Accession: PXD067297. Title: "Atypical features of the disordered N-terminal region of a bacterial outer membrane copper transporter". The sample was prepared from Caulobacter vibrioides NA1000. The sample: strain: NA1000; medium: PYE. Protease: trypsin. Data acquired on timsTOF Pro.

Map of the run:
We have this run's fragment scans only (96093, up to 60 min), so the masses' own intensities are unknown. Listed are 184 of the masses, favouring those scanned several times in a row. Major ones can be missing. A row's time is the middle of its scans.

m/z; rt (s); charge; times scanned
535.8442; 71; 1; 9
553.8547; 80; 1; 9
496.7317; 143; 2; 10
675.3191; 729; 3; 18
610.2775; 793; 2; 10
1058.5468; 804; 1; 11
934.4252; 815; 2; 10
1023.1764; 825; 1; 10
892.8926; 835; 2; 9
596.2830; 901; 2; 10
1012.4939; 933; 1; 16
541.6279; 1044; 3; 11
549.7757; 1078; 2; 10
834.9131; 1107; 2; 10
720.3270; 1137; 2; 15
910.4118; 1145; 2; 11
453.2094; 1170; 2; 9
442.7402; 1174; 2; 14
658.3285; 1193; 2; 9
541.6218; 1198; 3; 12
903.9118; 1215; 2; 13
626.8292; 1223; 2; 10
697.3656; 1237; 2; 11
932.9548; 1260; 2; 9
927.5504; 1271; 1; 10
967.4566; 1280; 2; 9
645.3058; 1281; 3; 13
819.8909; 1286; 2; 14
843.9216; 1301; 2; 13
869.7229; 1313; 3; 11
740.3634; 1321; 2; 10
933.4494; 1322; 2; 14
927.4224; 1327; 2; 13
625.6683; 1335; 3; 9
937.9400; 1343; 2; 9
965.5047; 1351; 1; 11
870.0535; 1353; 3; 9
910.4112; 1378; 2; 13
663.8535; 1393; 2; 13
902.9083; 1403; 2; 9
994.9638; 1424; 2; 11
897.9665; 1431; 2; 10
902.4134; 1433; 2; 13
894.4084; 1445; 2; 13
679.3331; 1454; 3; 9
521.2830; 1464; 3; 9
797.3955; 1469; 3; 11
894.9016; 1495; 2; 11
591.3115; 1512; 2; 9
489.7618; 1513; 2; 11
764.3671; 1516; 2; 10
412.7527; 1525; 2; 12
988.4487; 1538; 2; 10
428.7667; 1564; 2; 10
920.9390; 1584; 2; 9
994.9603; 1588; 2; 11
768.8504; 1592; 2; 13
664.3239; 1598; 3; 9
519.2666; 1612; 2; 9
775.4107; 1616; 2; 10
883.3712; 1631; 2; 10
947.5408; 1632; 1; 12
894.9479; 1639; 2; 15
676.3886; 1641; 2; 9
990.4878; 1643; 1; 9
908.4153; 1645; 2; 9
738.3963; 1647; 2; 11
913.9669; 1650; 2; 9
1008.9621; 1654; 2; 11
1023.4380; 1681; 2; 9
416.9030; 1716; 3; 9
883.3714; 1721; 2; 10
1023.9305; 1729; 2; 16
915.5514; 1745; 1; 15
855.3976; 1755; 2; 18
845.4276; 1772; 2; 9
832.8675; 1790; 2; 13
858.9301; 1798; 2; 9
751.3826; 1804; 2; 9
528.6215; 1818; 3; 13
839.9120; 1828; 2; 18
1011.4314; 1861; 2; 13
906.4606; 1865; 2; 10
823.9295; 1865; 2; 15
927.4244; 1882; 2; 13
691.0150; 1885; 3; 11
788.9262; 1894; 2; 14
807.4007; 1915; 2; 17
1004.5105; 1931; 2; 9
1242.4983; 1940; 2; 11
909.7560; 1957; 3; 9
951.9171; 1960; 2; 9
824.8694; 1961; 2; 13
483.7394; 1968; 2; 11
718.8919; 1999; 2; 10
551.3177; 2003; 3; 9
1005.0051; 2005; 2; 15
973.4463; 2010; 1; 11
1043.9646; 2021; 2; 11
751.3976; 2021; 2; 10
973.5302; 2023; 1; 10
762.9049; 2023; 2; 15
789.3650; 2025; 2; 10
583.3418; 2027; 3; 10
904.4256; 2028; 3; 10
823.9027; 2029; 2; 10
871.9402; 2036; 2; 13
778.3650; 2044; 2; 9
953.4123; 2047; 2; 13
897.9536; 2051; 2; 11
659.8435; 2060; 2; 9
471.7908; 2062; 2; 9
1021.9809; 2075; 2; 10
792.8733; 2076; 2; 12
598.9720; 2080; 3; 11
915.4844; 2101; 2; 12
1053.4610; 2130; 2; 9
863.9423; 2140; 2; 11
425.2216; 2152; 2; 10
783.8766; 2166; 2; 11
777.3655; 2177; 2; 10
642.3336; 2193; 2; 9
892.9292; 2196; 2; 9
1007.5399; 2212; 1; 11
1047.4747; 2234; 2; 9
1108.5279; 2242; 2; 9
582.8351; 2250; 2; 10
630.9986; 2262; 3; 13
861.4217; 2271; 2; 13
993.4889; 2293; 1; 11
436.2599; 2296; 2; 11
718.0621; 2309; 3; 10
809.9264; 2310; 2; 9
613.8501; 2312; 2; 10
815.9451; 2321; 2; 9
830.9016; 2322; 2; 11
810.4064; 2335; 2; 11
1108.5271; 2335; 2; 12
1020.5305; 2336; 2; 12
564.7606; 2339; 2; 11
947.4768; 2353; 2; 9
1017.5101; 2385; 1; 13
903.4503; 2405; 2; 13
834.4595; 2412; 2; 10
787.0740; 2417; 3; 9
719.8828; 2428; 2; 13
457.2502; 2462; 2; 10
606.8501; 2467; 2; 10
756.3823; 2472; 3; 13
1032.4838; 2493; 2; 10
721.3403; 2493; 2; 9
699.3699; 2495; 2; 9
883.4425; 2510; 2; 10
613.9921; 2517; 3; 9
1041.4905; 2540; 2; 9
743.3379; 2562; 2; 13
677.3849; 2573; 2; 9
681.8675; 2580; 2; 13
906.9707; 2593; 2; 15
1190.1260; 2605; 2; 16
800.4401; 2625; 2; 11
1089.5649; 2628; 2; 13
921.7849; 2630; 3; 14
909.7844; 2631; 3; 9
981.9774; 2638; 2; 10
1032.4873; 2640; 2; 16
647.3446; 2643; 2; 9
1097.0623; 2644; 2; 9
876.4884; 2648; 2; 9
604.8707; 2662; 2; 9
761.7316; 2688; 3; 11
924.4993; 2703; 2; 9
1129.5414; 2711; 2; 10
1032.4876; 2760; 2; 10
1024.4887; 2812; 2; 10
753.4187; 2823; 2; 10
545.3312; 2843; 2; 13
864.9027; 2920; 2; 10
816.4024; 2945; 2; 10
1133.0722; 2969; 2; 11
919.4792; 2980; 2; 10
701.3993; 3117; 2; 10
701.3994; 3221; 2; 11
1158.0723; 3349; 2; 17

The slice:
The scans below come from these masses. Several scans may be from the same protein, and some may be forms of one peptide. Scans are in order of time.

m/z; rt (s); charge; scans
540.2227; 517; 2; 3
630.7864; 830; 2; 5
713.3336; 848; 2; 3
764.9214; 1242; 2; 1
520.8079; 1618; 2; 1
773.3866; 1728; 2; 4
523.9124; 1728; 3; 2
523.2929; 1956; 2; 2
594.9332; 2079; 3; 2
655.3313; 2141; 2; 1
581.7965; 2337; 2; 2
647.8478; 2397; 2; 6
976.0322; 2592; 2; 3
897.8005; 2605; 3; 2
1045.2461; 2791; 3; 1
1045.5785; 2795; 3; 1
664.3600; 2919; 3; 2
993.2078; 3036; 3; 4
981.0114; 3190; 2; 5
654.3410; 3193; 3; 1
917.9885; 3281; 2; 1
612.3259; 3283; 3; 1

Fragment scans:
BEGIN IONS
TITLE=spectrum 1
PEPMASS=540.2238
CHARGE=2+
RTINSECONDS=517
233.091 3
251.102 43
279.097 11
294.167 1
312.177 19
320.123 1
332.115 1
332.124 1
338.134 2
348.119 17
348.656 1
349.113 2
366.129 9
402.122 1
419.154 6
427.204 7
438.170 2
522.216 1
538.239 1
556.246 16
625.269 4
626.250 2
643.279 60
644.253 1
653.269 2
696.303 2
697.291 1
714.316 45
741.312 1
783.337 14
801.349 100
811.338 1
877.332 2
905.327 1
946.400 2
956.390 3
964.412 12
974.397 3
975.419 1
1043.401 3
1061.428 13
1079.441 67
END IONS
Annotation: 312.177 [y2+ +HR], 427.204 [y3+ +D], 556.246 [y4+ +E], 643.279 [y5+ +S], 714.316 [y6+ +A], 801.349 [y7+ +S], 964.412 [y8+ +Y], 279.097 [b2+ +DY], 366.129 [b3+ +S], 905.327 [b8+], 294.167 [y2-H2O+], 538.239 [y4-H2O+], 625.269 [y5-H2O+], 626.250 [y5-NH3+], 696.303 [y6-H2O+], 697.291 [y6-NH3+], 348.656 [y6-H2O++], 783.337 [y7-H2O+], 946.400 [y8-H2O+], 348.119 [b3-H2O+], 419.154 [b4-H2O+], 251.102 [a2+], 338.134 [a3+], 877.332 [a8+], 1079.441 [precursor+]
Putative peptide: DYSASEDHR [very high, 99%]
From: TonB-dependent outer membrane receptor (CCNA_01034, A0A0H3C8G9)

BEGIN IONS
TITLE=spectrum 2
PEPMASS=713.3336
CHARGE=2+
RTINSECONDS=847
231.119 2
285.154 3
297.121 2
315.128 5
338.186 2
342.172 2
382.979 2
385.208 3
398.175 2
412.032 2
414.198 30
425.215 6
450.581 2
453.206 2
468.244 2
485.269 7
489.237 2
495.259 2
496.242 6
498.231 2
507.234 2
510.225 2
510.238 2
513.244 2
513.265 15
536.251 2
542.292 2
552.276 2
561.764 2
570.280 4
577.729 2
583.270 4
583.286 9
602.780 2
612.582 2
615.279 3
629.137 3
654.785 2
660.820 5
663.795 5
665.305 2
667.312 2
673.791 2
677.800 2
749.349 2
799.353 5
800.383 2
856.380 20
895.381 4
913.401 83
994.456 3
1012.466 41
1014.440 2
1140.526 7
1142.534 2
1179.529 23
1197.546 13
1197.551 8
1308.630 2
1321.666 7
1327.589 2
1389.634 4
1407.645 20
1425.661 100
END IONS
Annotation: 338.186 [y2+ +YR], 425.215 [y3+ +S], 583.286 [y5+ +GT], 799.353 [y7+ +SE], 856.380 [y8+ +G], 913.401 [y9+ +G], 1012.466 [y10+ +V], 1140.526 [y11+ +Q], 1197.551 [y12+ +G], 663.795 [y13++ +E], 414.198 [b4+], 513.265 [b5+ +V], 570.280 [b6+ +G], 895.381 [y9-H2O+], 994.456 [y10-H2O+], 498.231 [y10-NH3++], 561.764 [y11-H2O++], 1179.529 [y12-H2O+], 654.785 [y13-H2O++], 495.259 [b5-H2O+], 496.242 [b5-NH3+], 552.276 [b6-H2O+], 485.269 [a5+], 542.292 [a6+], 1425.661 [precursor+], 285.154 [internal GQV], 297.121 [internal EGQ-H2O], 315.128 [internal EGQ]
Putative peptide: VEGQVGGSEGTSYR [very high, 99%]
From: TonB-dependent outer membrane receptor (CCNA_01034, A0A0H3C8G9)

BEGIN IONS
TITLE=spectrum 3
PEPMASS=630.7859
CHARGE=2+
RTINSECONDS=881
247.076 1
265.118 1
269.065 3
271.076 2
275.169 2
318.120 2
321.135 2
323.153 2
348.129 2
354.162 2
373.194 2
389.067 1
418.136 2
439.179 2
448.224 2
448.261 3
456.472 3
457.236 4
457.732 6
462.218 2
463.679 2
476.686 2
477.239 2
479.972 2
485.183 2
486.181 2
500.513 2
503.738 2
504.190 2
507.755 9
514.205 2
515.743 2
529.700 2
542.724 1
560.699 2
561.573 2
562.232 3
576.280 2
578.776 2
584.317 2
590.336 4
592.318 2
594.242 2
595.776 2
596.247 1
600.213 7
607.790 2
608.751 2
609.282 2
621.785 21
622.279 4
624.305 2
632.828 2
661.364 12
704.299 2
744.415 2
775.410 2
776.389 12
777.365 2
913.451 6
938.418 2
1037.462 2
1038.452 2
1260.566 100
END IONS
Annotation: 477.239 [y4+], 590.336 [y5+ +I], 661.364 [y6+ +A], 776.389 [y7+ +N(deam)], 913.451 [y8+ +H], 457.236 [y8++], 507.755 [y9++ +T], 247.076 [b2+ +DM], 348.129 [b3+ +T], 485.183 [b4+ +H], 600.213 [b5+ +N(deam)], 448.224 [y8-H2O++], 621.785 [precursor-H2O++], 622.279 [precursor-NH3++], 1260.566 [precursor+]
Putative peptide: DMTHN(deam)AISNTR [very high, 99%]
From: TonB-dependent outer membrane receptor (CCNA_01034, A0A0H3C8G9)

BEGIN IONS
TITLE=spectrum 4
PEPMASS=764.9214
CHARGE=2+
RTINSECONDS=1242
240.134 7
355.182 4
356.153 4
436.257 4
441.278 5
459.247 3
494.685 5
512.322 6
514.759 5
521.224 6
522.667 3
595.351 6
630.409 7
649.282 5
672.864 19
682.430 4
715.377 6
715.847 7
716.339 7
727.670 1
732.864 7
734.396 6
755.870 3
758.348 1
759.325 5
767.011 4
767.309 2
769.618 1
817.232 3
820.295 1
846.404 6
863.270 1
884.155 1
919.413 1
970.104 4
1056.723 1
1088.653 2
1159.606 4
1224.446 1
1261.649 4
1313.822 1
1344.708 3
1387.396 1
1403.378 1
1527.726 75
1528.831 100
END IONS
Annotation: 521.224 [y5+], 649.282 [y6+ +Q], 1159.606 [y12+], 1344.708 [y13+ +K(cam)], 672.864 [y13++], 512.322 [b5+], 682.430 [b7+ +GL]
Putative peptide: LAK(cam)AAGLVVQSDDGK [low, 40%]
From: TonB-dependent outer membrane receptor (CCNA_01034, A0A0H3C8G9), if the peptide is right

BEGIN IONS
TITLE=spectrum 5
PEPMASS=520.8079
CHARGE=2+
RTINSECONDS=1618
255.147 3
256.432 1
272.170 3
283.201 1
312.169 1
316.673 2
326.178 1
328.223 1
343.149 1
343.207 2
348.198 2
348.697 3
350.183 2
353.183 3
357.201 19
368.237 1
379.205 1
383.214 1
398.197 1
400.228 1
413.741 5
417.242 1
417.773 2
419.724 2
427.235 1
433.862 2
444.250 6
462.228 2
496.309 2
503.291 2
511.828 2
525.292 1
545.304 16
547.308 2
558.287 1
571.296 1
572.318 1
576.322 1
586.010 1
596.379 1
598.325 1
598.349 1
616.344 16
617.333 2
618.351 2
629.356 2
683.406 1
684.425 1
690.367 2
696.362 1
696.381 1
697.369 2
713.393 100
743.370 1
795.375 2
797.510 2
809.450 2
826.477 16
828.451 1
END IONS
Annotation: 272.170 [y2+ +PR], 343.207 [y3+ +A], 444.250 [y4+ +T], 545.304 [y5+ +T], 616.344 [y6+ +A], 713.393 [y7+ +P], 357.201 [y7++], 826.477 [y8+ +I], 413.741 [y8++], 328.223 [b3+ +TLI], 496.309 [b5+ +PA], 255.147 [y2-NH3+], 326.178 [y3-NH3+], 427.235 [y4-NH3+], 598.325 [y6-H2O+], 696.362 [y7-NH3+], 348.198 [y7-H2O++], 809.450 [y8-NH3+]
Putative peptide: TLIPATTAPR [very high, 99%]
From: TonB-dependent outer membrane receptor (CCNA_01034, A0A0H3C8G9)

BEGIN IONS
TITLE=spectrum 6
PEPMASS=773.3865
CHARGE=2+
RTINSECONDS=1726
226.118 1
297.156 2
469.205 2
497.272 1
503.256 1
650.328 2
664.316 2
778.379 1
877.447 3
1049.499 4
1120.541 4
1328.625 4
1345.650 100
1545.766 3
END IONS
Annotation: 503.256 [y4+], 650.328 [y5+ +F], 778.379 [y6+ +Q], 877.447 [y7+ +V], 1049.499 [y9+ +GD], 1120.541 [y10+ +A], 1345.650 [y12+ +PQ], 497.272 [b5+], 1328.625 [y12-NH3+], 664.316 [y12-H2O++], 1545.766 [precursor+], 226.118 [internal PQ], 297.156 [internal PQA], 469.205 [internal PQAGD]
Putative peptide: SIPQAGDVQFQEAR [very high, 99%]
From: TonB-dependent outer membrane receptor (CCNA_01034, A0A0H3C8G9)

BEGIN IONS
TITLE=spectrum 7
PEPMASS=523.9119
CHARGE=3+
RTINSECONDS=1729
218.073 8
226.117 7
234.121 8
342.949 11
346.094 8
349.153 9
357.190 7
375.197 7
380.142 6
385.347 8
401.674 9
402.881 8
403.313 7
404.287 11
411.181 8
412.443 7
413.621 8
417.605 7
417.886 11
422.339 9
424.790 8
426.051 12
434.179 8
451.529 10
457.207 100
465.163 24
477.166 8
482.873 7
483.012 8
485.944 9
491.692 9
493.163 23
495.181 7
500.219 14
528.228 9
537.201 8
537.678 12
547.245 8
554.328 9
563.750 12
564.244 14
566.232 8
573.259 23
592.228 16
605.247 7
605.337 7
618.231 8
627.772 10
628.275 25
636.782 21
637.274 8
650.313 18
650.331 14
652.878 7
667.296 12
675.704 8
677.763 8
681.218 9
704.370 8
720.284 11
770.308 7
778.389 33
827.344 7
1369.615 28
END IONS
Annotation: 375.197 [y3+ +EAR], 650.331 [y5+ +FQ], 778.389 [y6+ +Q], 636.782 [y11++], 1369.615 [y12+ +P], 457.207 [y12+++], 357.190 [y3-H2O+], 500.219 [y8-NH3++], 528.228 [y9-H2O++], 563.750 [y10-H2O++], 564.244 [y10-NH3++], 627.772 [y11-H2O++], 628.275 [y11-NH3++], 493.163 [internal PQAGD(al)]
Putative peptide: SIPQAGDVQFQEAR and an aluminium ion in place of three protons (+23.958 Da), position not fixed by the fragments [low, 40%]
From: TonB-dependent outer membrane receptor (CCNA_01034, A0A0H3C8G9), if the peptide is right

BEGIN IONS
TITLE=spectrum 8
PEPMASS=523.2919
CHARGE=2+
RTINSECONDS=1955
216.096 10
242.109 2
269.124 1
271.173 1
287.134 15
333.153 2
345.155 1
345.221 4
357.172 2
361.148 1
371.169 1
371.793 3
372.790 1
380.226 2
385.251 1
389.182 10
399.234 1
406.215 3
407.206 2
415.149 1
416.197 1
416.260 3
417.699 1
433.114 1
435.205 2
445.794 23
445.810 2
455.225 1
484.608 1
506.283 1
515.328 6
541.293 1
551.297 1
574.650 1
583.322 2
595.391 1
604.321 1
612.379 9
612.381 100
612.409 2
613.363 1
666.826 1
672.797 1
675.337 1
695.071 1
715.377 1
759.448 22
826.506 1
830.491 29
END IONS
Annotation: 345.221 [y3+ +GIR], 416.260 [y4+ +A], 515.328 [y5+ +V], 612.381 [y6+ +P], 759.448 [y7+ +F], 380.226 [y7++], 830.491 [y8+ +A], 216.096 [b2+ +TN], 287.134 [b3+ +A], 271.173 [y2-NH3+], 399.234 [y4-NH3+], 269.124 [b3-H2O+], 333.153 [internal NAF]
Putative peptide: TNAFPVAGIR [very high, 99%]
From: TonB-dependent outer membrane receptor (CCNA_01034, A0A0H3C8G9)

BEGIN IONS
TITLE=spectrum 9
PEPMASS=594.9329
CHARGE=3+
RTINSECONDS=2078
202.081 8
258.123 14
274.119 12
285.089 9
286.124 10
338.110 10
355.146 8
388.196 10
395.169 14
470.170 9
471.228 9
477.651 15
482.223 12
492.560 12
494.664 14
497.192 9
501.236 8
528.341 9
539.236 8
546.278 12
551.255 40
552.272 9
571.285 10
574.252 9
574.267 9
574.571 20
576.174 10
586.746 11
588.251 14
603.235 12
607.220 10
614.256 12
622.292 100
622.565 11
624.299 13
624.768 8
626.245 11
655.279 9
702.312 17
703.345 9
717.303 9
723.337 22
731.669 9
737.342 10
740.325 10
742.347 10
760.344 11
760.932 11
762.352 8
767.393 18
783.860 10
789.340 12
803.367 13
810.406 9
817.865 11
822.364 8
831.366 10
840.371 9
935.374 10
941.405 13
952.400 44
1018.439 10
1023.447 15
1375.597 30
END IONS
Annotation: 551.255 [y4+], 622.292 [y5+ +A], 723.337 [y6+ +T], 952.400 [y8+ +ND], 1023.447 [y9+ +A], 274.119 [b3+ +AAM], 574.267 [b7+], 760.344 [b8+ +W], 831.366 [b9+ +A], 935.374 [y8-NH3+], 742.347 [b8-H2O+]
Putative peptide: AAMAGTAWANDTAFDNR [high, 90%]
From: TonB-dependent outer membrane receptor (CCNA_01034, A0A0H3C8G9)

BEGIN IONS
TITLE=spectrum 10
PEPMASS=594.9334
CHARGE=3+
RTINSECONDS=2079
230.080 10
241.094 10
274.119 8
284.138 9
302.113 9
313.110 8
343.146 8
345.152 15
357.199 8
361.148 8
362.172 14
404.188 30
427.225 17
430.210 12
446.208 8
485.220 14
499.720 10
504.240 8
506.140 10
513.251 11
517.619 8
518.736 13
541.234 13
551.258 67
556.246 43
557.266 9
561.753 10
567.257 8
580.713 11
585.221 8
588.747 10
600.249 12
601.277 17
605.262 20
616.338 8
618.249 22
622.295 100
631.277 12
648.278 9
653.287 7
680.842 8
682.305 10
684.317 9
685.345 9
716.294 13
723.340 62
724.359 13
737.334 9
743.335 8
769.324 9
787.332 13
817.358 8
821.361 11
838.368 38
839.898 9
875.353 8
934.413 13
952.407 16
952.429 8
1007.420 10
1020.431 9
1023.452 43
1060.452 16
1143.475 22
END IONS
The same precursor as scan 9 and at about the same time. The peaks in common include scan 9's b3+, y4+, y5+, y6+, y8+ and y9+.
Annotation: 404.188 [y3+ +DNR], 551.258 [y4+ +F], 622.295 [y5+ +A], 723.340 [y6+ +T], 362.172 [y6++], 838.368 [y7+ +D], 952.407 [y8+ +N], 1023.452 [y9+ +A], 605.262 [y10++ +W], 274.119 [b3+ +AAM], 1060.452 [b11+], 934.413 [y8-H2O+], 682.305 [y12-H2O++], 485.220 [b6-H2O+], 556.246 [b7-H2O+], 1143.475 [b12-H2O+], 430.210 [internal TAWA]
Putative peptide: AAMAGTAWANDTAFDNR [very high, 99%]
From: TonB-dependent outer membrane receptor (CCNA_01034, A0A0H3C8G9)

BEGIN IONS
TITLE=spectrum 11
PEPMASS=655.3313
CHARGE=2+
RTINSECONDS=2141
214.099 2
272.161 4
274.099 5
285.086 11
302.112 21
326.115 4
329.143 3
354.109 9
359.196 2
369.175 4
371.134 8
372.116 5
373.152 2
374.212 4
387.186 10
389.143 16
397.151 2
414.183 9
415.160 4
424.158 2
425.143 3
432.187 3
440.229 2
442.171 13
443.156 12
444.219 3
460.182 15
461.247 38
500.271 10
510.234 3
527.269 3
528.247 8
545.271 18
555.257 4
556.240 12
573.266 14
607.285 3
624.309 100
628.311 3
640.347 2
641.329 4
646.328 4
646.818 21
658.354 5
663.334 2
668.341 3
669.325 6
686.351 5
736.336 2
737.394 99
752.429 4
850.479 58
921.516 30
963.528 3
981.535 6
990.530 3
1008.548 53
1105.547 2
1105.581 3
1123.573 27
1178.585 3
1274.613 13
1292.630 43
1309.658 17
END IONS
Annotation: 374.212 [y3+ +QAR], 461.247 [y4+ +S], 624.309 [y5+ +Y], 737.394 [y6+ +L], 850.479 [y7+ +L], 921.516 [y8+ +A], 1008.548 [y9+ +S], 1123.573 [y10+ +D], 302.112 [b2+ +WD], 389.143 [b3+ +S], 460.182 [b4+ +A], 573.266 [b5+ +L], 686.351 [b6+ +L], 444.219 [y4-NH3+], 607.285 [y5-NH3+], 990.530 [y9-H2O+], 371.134 [b3-H2O+], 442.171 [b4-H2O+], 555.257 [b5-H2O+], 668.341 [b6-H2O+], 432.187 [a4+], 545.271 [a5+], 658.354 [a6+], 646.328 [precursor-H2O++], 646.818 [precursor-NH3++], 1309.658 [precursor+], 272.161 [internal SAL], 387.186 [internal DSAL]
Putative peptide: WDSALLYSQAR [very high, 99%]
From: TonB-dependent outer membrane receptor (CCNA_01034, A0A0H3C8G9)

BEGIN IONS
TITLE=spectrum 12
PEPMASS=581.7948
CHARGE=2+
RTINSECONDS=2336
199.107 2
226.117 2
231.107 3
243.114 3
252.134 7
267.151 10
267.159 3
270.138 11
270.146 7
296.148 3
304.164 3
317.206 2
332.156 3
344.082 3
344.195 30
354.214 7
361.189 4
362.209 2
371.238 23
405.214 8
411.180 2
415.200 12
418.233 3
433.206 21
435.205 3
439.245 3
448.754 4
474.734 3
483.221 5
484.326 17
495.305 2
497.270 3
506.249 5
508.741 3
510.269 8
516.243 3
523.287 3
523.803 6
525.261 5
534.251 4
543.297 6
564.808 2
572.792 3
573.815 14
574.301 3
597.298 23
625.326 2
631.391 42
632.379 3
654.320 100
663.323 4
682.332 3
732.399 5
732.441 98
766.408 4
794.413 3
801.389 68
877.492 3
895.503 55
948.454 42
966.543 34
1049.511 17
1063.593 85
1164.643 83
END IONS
Annotation: 510.269 [y4+], 597.298 [y5+ +S], 654.320 [y6+ +G], 801.389 [y7+ +F], 948.454 [y8+ +F], 474.734 [y8++], 1049.511 [y9+ +T], 525.261 [y9++], 362.209 [b3+ +LTF], 516.243 [y9-H2O++], 344.195 [b3-H2O+], 572.792 [precursor-H2O++]
Putative peptide: LTFFGSYTAR [very high, 99%]
From: TonB-dependent outer membrane receptor (CCNA_01034, A0A0H3C8G9)

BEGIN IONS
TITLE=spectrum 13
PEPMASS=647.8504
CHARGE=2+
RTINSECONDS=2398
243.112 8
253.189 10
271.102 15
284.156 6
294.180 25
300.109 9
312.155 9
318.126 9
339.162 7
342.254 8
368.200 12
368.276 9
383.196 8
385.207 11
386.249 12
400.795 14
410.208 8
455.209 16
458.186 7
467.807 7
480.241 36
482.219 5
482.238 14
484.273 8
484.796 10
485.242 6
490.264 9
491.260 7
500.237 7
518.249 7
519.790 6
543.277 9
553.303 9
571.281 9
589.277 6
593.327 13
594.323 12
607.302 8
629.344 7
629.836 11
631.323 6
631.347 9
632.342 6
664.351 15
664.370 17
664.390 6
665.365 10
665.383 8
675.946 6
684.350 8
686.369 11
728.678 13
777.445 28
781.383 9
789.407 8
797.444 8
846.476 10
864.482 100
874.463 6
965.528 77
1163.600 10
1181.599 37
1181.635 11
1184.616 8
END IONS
Annotation: 294.180 [y2+ +FK], 480.241 [y4+ +AD], 593.327 [y5+ +L], 664.370 [y6+ +A], 777.445 [y7+ +L], 864.482 [y8+ +S], 965.528 [y9+ +T], 1181.599 [y11+ +SE], 518.249 [b5+], 631.323 [b6+ +L], 846.476 [y8-H2O+], 1163.600 [y11-H2O+], 312.155 [b3-H2O+], 500.237 [b5-H2O+], 684.350 [b7-H2O+], 797.444 [b8-H2O+], 318.126 [internal SET]
Putative peptide: ISETSLALADFK [very high, 99%]
From: TonB-dependent outer membrane receptor (CCNA_01034, A0A0H3C8G9)

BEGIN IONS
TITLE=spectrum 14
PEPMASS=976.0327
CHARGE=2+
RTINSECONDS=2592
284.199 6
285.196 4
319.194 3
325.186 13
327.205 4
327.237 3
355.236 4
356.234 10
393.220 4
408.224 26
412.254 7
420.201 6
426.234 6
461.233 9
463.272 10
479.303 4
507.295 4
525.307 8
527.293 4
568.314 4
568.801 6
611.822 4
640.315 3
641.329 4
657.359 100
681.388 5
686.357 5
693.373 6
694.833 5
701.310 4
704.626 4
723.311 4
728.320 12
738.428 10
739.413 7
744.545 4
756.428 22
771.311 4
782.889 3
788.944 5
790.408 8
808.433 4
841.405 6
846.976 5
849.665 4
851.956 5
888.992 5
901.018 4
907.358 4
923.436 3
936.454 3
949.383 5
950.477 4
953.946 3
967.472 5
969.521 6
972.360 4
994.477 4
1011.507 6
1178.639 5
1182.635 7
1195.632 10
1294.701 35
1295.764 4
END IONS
Annotation: 461.233 [y4+], 657.359 [y6+ +PV], 756.428 [y7+ +V], 284.199 [b3+ +AVL], 355.236 [b4+ +A], 738.428 [b8+], 1195.632 [b12+], 1294.701 [b13+ +V], 325.186 [internal PVQ], 327.205 [internal NLV], 426.234 [internal PVQT], 525.307 [internal PVQTV]
Putative peptide: AVLAPGTQTENLVPVQTVN [moderate, 75%]
From: TonB-dependent outer membrane receptor (CCNA_01034, A0A0H3C8G9), if the peptide is right

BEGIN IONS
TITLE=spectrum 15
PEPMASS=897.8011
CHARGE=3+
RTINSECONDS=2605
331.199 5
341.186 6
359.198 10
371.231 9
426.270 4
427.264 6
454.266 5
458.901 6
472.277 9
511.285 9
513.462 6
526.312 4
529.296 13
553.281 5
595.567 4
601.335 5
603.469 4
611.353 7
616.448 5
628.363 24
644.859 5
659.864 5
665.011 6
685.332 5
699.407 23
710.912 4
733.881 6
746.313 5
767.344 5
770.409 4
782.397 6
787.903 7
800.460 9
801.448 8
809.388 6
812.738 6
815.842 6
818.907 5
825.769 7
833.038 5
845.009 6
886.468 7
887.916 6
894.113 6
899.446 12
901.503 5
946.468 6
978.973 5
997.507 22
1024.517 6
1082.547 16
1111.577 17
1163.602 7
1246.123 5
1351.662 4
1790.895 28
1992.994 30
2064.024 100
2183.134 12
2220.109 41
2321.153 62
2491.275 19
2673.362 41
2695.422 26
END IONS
Annotation: 782.397 [y14++], 1790.895 [y17+ +GVA], 946.468 [y18++ +T], 1992.994 [y19+ +T], 2064.024 [y20+ +A], 2220.109 [y22+ +GV], 2321.153 [y23+ +T], 2491.275 [y25+ +GL], 1246.123 [y25++], 371.231 [b4+], 472.277 [b5+ +T], 529.296 [b6+ +G], 628.363 [b7+ +V], 699.407 [b8+ +A], 800.460 [b9+ +T], 901.503 [b10+ +T], 809.388 [y15-NH3++], 454.266 [b5-H2O+], 511.285 [b6-H2O+]
Putative peptide: LSGLTGVATTGVAMNITNYRPVDAGGR [high, 90%]
From: TonB-dependent outer membrane receptor (CCNA_01034, A0A0H3C8G9)

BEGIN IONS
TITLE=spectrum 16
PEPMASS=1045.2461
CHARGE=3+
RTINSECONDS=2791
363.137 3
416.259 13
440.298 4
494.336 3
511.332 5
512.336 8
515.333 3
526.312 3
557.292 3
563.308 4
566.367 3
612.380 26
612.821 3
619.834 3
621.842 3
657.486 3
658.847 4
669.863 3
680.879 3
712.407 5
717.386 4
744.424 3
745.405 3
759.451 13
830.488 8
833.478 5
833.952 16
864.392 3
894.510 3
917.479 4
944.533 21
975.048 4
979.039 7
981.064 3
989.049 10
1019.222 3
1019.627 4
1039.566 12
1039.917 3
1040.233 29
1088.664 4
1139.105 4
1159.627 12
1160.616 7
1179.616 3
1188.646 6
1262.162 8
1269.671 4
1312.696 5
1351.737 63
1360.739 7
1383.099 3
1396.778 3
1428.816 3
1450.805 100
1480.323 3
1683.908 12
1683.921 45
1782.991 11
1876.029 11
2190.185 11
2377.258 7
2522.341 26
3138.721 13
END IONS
Relative to scan 8, the neutral mass is about 2088.15 Da heavier. The peaks in common include that scan's y4+, y5+, y6+, y7+ and y8+.
Annotation: 416.259 [y4+], 515.333 [y5+ +V], 612.380 [y6+ +P], 759.451 [y7+ +F], 830.488 [y8+ +A], 944.533 [y9+ +N], 1159.627 [y11+ +NT], 1683.921 [y16+], 1782.991 [y17+ +V], 440.298 [b4+], 511.332 [b5+ +A], 894.510 [b9+], 619.834 [b12++ +TEN], 1351.737 [b13+ +L], 1450.805 [b14+ +V], 1876.029 [b18+], 2190.185 [b21+ +VNT], 2522.341 [b24+ +NAF], 1480.323 [b29++], 833.952 [y16-NH3++], 717.386 [b14-NH3++], 979.039 [b19-H2O++], 1179.616 [b23-NH3++], 1039.566 [precursor-NH3+++]
Putative peptide: RAVLAPGTQTENLVPVQTVNTNAFPVAGIR [very high, 99%]
From: TonB-dependent outer membrane receptor (CCNA_01034, A0A0H3C8G9)

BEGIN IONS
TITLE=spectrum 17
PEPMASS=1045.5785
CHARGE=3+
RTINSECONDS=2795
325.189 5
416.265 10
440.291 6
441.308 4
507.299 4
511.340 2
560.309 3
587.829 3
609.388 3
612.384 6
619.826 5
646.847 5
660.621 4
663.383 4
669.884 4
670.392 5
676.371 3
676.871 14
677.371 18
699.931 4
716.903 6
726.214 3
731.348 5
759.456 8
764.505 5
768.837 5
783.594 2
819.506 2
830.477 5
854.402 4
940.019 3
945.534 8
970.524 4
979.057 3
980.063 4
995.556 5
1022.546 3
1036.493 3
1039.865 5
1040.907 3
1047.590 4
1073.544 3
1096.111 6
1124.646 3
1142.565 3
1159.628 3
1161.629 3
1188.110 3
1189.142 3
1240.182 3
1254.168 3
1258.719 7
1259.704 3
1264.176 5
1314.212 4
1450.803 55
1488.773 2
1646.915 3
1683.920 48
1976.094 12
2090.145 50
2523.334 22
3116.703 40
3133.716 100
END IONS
Annotation: 416.265 [y4+], 612.384 [y6+ +PV], 759.456 [y7+ +F], 830.477 [y8+ +A], 1159.628 [y11+ +NTN], 1683.920 [y16+], 440.291 [b4+], 511.340 [b5+ +A], 995.556 [b10+], 619.826 [b12++ +EN], 676.371 [b13++ +L], 1450.803 [b14+ +V], 1646.915 [b16+ +PV], 940.019 [y18-NH3++], 716.903 [b14-H2O++], 979.057 [b19-H2O++], 3133.716 [precursor+], 325.189 [internal PVQ], 676.871 [b13++ iso1], 677.371 [b13++ iso2]
Putative peptide: RAVLAPGTQTENLVPVQTVNTNAFPVAGIR isolated at M+1 [moderate, 80%]; else RAVLAPGTQTENLVPVQ(deam)TVNTNAFPVAGIR [very low, 10%]
From: TonB-dependent outer membrane receptor (CCNA_01034, A0A0H3C8G9)

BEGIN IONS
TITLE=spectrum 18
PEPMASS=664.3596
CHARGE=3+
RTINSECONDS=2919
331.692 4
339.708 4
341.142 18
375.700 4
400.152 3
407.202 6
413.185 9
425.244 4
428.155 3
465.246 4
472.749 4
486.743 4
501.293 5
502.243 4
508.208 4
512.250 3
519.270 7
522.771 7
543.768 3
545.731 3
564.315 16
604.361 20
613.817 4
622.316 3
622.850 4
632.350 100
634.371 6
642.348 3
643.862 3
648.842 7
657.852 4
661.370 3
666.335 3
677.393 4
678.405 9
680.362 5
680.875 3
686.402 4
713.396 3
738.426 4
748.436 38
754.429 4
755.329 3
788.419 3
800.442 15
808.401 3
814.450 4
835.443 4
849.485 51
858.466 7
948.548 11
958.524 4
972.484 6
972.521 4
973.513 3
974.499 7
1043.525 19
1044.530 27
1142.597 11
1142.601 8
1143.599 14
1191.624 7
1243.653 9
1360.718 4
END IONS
Annotation: 564.315 [y5+], 677.393 [y6+ +L], 748.436 [y7+ +A], 849.485 [y8+ +T], 425.244 [y8++], 948.548 [y9+ +V], 1191.624 [y12+ +GDA], 680.362 [y14++ +PA], 519.270 [b4+], 632.350 [b5+ +I], 800.442 [b7+ +PA], 972.484 [b9+ +GD], 486.743 [b9++], 1043.525 [b10+ +A], 1142.597 [b11+ +V], 1243.653 [b12+ +T], 622.316 [b12++], 657.852 [b13++ +A], 501.293 [y10-H2O++], 858.466 [y17-H2O++], 502.243 [b4-NH3+], 613.817 [b12-NH3++], 648.842 [b13-H2O++], 1143.599 [b11+ iso1]
Putative peptide: RTFNIPAGDAVTALQAFAK [very high, 99%]
From: TonB-dependent outer membrane receptor (CCNA_01034, A0A0H3C8G9)

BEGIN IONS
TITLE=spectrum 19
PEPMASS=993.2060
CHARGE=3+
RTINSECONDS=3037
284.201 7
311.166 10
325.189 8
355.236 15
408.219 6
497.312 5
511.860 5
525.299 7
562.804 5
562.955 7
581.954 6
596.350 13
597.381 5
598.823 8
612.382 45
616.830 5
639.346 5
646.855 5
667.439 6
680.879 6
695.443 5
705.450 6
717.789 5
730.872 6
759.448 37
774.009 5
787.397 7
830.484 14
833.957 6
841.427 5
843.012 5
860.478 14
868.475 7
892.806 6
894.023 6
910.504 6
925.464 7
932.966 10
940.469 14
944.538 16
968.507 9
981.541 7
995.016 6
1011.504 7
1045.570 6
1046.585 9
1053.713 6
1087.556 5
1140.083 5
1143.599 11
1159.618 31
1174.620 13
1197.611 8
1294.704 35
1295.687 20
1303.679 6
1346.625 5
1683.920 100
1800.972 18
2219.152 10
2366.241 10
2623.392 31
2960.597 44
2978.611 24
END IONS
Compared with scan 16, the neutral mass is about 156.12 Da lighter. The peaks in common include scan 16's y6+, y7+, y8+, y9+, y11+ and y16+. Moved by the same mass: scan 16's b14+ to 1294.704 (b13+ here), b24+ to 2366.241 (b23+ here).
Annotation: 612.382 [y6+], 759.448 [y7+ +F], 830.484 [y8+ +A], 944.538 [y9+ +N], 1045.570 [y10+ +T], 1159.618 [y11+ +N], 1683.920 [y16+], 2623.392 [y25+], 284.201 [b3+ +AVL], 355.236 [b4+ +A], 968.507 [b10+], 1294.704 [b13+ +NLV], 2219.152 [b22+], 2366.241 [b23+ +F], 833.957 [y16-NH3++], 1303.679 [y25-NH3++], 1800.972 [b18-H2O+], 325.189 [internal PVQ], 639.346 [internal PVQTVN]
Putative peptide: AVLAPGTQTENLVPVQTVNTNAFPVAGIR [high, 90%]
From: TonB-dependent outer membrane receptor (CCNA_01034, A0A0H3C8G9)

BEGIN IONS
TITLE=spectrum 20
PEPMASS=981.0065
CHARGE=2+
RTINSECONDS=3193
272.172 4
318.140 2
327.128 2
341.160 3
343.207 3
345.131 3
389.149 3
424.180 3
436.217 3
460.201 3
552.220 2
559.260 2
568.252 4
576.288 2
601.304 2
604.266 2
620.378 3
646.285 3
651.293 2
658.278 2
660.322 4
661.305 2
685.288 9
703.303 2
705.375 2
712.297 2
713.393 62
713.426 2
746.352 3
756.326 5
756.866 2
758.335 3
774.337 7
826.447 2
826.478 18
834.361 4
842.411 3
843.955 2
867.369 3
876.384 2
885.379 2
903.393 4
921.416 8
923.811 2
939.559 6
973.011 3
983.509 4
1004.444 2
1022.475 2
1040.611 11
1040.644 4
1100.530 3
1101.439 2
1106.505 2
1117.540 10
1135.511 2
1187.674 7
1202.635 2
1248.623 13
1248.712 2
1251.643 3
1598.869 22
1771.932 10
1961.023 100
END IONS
Compared with scan 5, this peptide measures about 920.40 Da heavier. Shared peaks include that scan's y2+, y3+, y7+ and y8+. Moved by the same mass: that scan's b3+ to 1248.623 (b12+ here).
Annotation: 272.172 [y2+ +PR], 343.207 [y3+ +A], 713.393 [y7+], 826.478 [y8+ +I], 939.559 [y9+ +L], 1040.611 [y10+ +T], 1187.674 [y11+ +F], 1598.869 [y15+], 460.201 [b5+], 646.285 [b6+ +W], 703.303 [b7+ +G], 774.337 [b8+ +A], 921.416 [b9+ +F], 1248.623 [b12+ +TLI], 685.288 [b7-H2O+], 756.326 [b8-H2O+], 903.393 [b9-H2O+], 1004.444 [b10-H2O+], 1117.540 [b11-H2O+], 341.160 [internal PWG]
Putative peptide: STSSPWGAFTLIPATTAPR [very high, 99%]
From: TonB-dependent outer membrane receptor (CCNA_01034, A0A0H3C8G9)

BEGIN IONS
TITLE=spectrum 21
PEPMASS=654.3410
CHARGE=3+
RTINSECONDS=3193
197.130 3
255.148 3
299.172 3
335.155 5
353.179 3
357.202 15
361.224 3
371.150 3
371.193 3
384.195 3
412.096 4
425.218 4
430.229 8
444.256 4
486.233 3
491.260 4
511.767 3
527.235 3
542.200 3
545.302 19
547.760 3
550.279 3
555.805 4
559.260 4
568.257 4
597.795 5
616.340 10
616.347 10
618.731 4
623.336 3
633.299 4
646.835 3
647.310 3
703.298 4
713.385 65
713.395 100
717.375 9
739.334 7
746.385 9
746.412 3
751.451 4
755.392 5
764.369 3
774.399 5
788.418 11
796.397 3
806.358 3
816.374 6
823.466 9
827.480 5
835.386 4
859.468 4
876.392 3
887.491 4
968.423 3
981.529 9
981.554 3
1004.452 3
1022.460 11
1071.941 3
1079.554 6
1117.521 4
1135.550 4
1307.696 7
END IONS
Against scan 5, the neutral mass is about 920.40 Da heavier. Shared peaks include that scan's y4+, y5+, y6+, y7+ and y7++.
Annotation: 444.256 [y4+], 545.302 [y5+ +T], 616.340 [y6+ +A], 713.395 [y7+ +P], 357.202 [y7++], 703.298 [b7+], 1022.460 [b10+ +AFT], 1135.550 [b11+ +L], 255.148 [y2-NH3+], 1004.452 [b10-H2O+], 1117.521 [b11-H2O+], 371.193 [internal PATT]
Putative peptide: STSSPWGAFTLIPATTAPR [high, 90%]
From: TonB-dependent outer membrane receptor (CCNA_01034, A0A0H3C8G9)

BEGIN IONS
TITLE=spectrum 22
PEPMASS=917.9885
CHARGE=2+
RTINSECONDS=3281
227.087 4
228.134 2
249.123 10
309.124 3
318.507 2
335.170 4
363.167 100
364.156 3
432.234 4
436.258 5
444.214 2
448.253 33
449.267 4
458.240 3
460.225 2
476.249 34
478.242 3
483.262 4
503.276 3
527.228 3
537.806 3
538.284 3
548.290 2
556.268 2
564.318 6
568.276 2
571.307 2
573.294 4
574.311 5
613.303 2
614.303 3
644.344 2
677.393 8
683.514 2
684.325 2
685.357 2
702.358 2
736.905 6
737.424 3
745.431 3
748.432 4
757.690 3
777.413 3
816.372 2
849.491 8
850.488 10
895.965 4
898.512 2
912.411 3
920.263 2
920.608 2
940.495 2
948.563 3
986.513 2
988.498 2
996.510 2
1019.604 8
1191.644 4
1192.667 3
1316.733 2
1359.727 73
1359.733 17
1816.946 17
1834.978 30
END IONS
Relative to scan 18, this peptide measures about 156.09 Da lighter. Recurring here: scan 18's y5+, y6+, y7+, y8+, y9+ and y12+. Shifted by that mass: scan 18's b4+ to 363.167 (b3+ here), b5+ to 476.249 (b4+ here), b7+ to 644.344 (b6+ here), b11+ to 986.513 (b10+ here).
Annotation: 436.258 [y4+], 564.318 [y5+ +Q], 677.393 [y6+ +L], 748.432 [y7+ +A], 849.491 [y8+ +T], 948.563 [y9+ +V], 1019.604 [y10+ +A], 1191.644 [y12+ +GD], 1359.727 [y14+ +PA], 736.905 [y15++ +I], 249.123 [b2+ +TF], 363.167 [b3+ +N], 476.249 [b4+ +I], 573.294 [b5+ +P], 644.344 [b6+ +A], 986.513 [b10+], 458.240 [b4-H2O+], 556.268 [b5-NH3+], 684.325 [b7-NH3+], 335.170 [a3+], 1834.978 [precursor+], 228.134 [internal NI]
Putative peptide: TFNIPAGDAVTALQAFAK [very high, 99%]
From: TonB-dependent outer membrane receptor (CCNA_01034, A0A0H3C8G9)

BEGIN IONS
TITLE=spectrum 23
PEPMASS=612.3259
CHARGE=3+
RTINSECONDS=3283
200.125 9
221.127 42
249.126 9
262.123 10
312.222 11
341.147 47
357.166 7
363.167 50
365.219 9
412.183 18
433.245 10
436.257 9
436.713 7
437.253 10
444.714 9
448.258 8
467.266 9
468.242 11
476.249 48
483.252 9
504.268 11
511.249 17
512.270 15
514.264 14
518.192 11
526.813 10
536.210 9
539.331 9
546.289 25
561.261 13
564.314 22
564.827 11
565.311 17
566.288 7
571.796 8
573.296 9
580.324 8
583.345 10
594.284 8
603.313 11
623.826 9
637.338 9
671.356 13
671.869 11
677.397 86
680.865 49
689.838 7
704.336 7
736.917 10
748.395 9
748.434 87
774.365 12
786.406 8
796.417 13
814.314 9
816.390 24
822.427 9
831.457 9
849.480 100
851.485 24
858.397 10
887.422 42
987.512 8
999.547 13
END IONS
Same neutral mass as scan 22, in a different charge state and at about the same time. Recurring here: scan 22's b4+, b5+, y4+, y5+, y6+, y7+, y8+ and y15++.
Annotation: 365.219 [y3+ +FAK], 436.257 [y4+ +A], 564.314 [y5+ +Q], 677.397 [y6+ +L], 748.434 [y7+ +A], 849.480 [y8+ +T], 736.917 [y15++], 249.126 [b2+ +TF], 363.167 [b3+ +N], 476.249 [b4+ +I], 573.296 [b5+ +P], 816.390 [b8+ +AGD], 887.422 [b9+ +A], 671.356 [y14-H2O++], 221.127 [a2+], 448.258 [a4+], 341.147 [internal PAGD], 412.183 [internal PAGDA], 511.249 [internal PAGDAV]
Putative peptide: TFNIPAGDAVTALQAFAK [very high, 99%]
From: TonB-dependent outer membrane receptor (CCNA_01034, A0A0H3C8G9)

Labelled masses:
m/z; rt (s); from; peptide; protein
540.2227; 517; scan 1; DYSASEDHR; TonB-dependent outer membrane receptor (A0A0H3C8G9)
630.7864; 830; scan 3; DMTHN(deam)AISNTR; TonB-dependent outer membrane receptor (A0A0H3C8G9)
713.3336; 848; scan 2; VEGQVGGSEGTSYR; TonB-dependent outer membrane receptor (A0A0H3C8G9)
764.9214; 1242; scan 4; LAK(cam)AAGLVVQSDDGK (only a guess); TonB-dependent outer membrane receptor (A0A0H3C8G9), if the peptide is right
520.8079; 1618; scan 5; TLIPATTAPR; TonB-dependent outer membrane receptor (A0A0H3C8G9)
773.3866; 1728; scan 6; SIPQAGDVQFQEAR; TonB-dependent outer membrane receptor (A0A0H3C8G9)
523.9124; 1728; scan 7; SIPQAGDVQFQEAR plus an aluminium ion in place of three protons (+23.958 Da), site not determined (only a guess); TonB-dependent outer membrane receptor (A0A0H3C8G9), if the peptide is right
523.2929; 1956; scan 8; TNAFPVAGIR; TonB-dependent outer membrane receptor (A0A0H3C8G9)
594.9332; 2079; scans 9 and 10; AAMAGTAWANDTAFDNR; TonB-dependent outer membrane receptor (A0A0H3C8G9)
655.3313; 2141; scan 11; WDSALLYSQAR; TonB-dependent outer membrane receptor (A0A0H3C8G9)
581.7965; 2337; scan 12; LTFFGSYTAR; TonB-dependent outer membrane receptor (A0A0H3C8G9)
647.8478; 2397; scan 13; ISETSLALADFK; TonB-dependent outer membrane receptor (A0A0H3C8G9)
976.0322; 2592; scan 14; AVLAPGTQTENLVPVQTVN (uncertain); TonB-dependent outer membrane receptor (A0A0H3C8G9), if the peptide is right
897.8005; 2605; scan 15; LSGLTGVATTGVAMNITNYRPVDAGGR; TonB-dependent outer membrane receptor (A0A0H3C8G9)
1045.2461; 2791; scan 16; RAVLAPGTQTENLVPVQTVNTNAFPVAGIR; TonB-dependent outer membrane receptor (A0A0H3C8G9)
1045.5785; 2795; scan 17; RAVLAPGTQTENLVPVQTVNTNAFPVAGIR isolated at M+1 (uncertain); TonB-dependent outer membrane receptor (A0A0H3C8G9)
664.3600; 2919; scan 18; RTFNIPAGDAVTALQAFAK; TonB-dependent outer membrane receptor (A0A0H3C8G9)
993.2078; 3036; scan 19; AVLAPGTQTENLVPVQTVNTNAFPVAGIR; TonB-dependent outer membrane receptor (A0A0H3C8G9)
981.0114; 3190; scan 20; STSSPWGAFTLIPATTAPR; TonB-dependent outer membrane receptor (A0A0H3C8G9)
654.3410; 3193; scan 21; STSSPWGAFTLIPATTAPR; TonB-dependent outer membrane receptor (A0A0H3C8G9)
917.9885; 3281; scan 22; TFNIPAGDAVTALQAFAK; TonB-dependent outer membrane receptor (A0A0H3C8G9)
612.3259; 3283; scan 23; TFNIPAGDAVTALQAFAK; TonB-dependent outer membrane receptor (A0A0H3C8G9)

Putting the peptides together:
- Scans 1, 2, 3, 5, 6, 8, 9, 10, 11, 12, 13, 15, 16, 17, 18, 19, 20, 21, 22 and 23: 16 peptides of TonB-dependent outer membrane receptor (CCNA_01034, A0A0H3C8G9). These scans cover residues 34-52, 172-185, 218-247, 282-295, 313-322, 331-375, 507-533, 557-567, 570-580 and 627-638 of its 1094 residues. Scans 4, 7 and 14 may belong here too.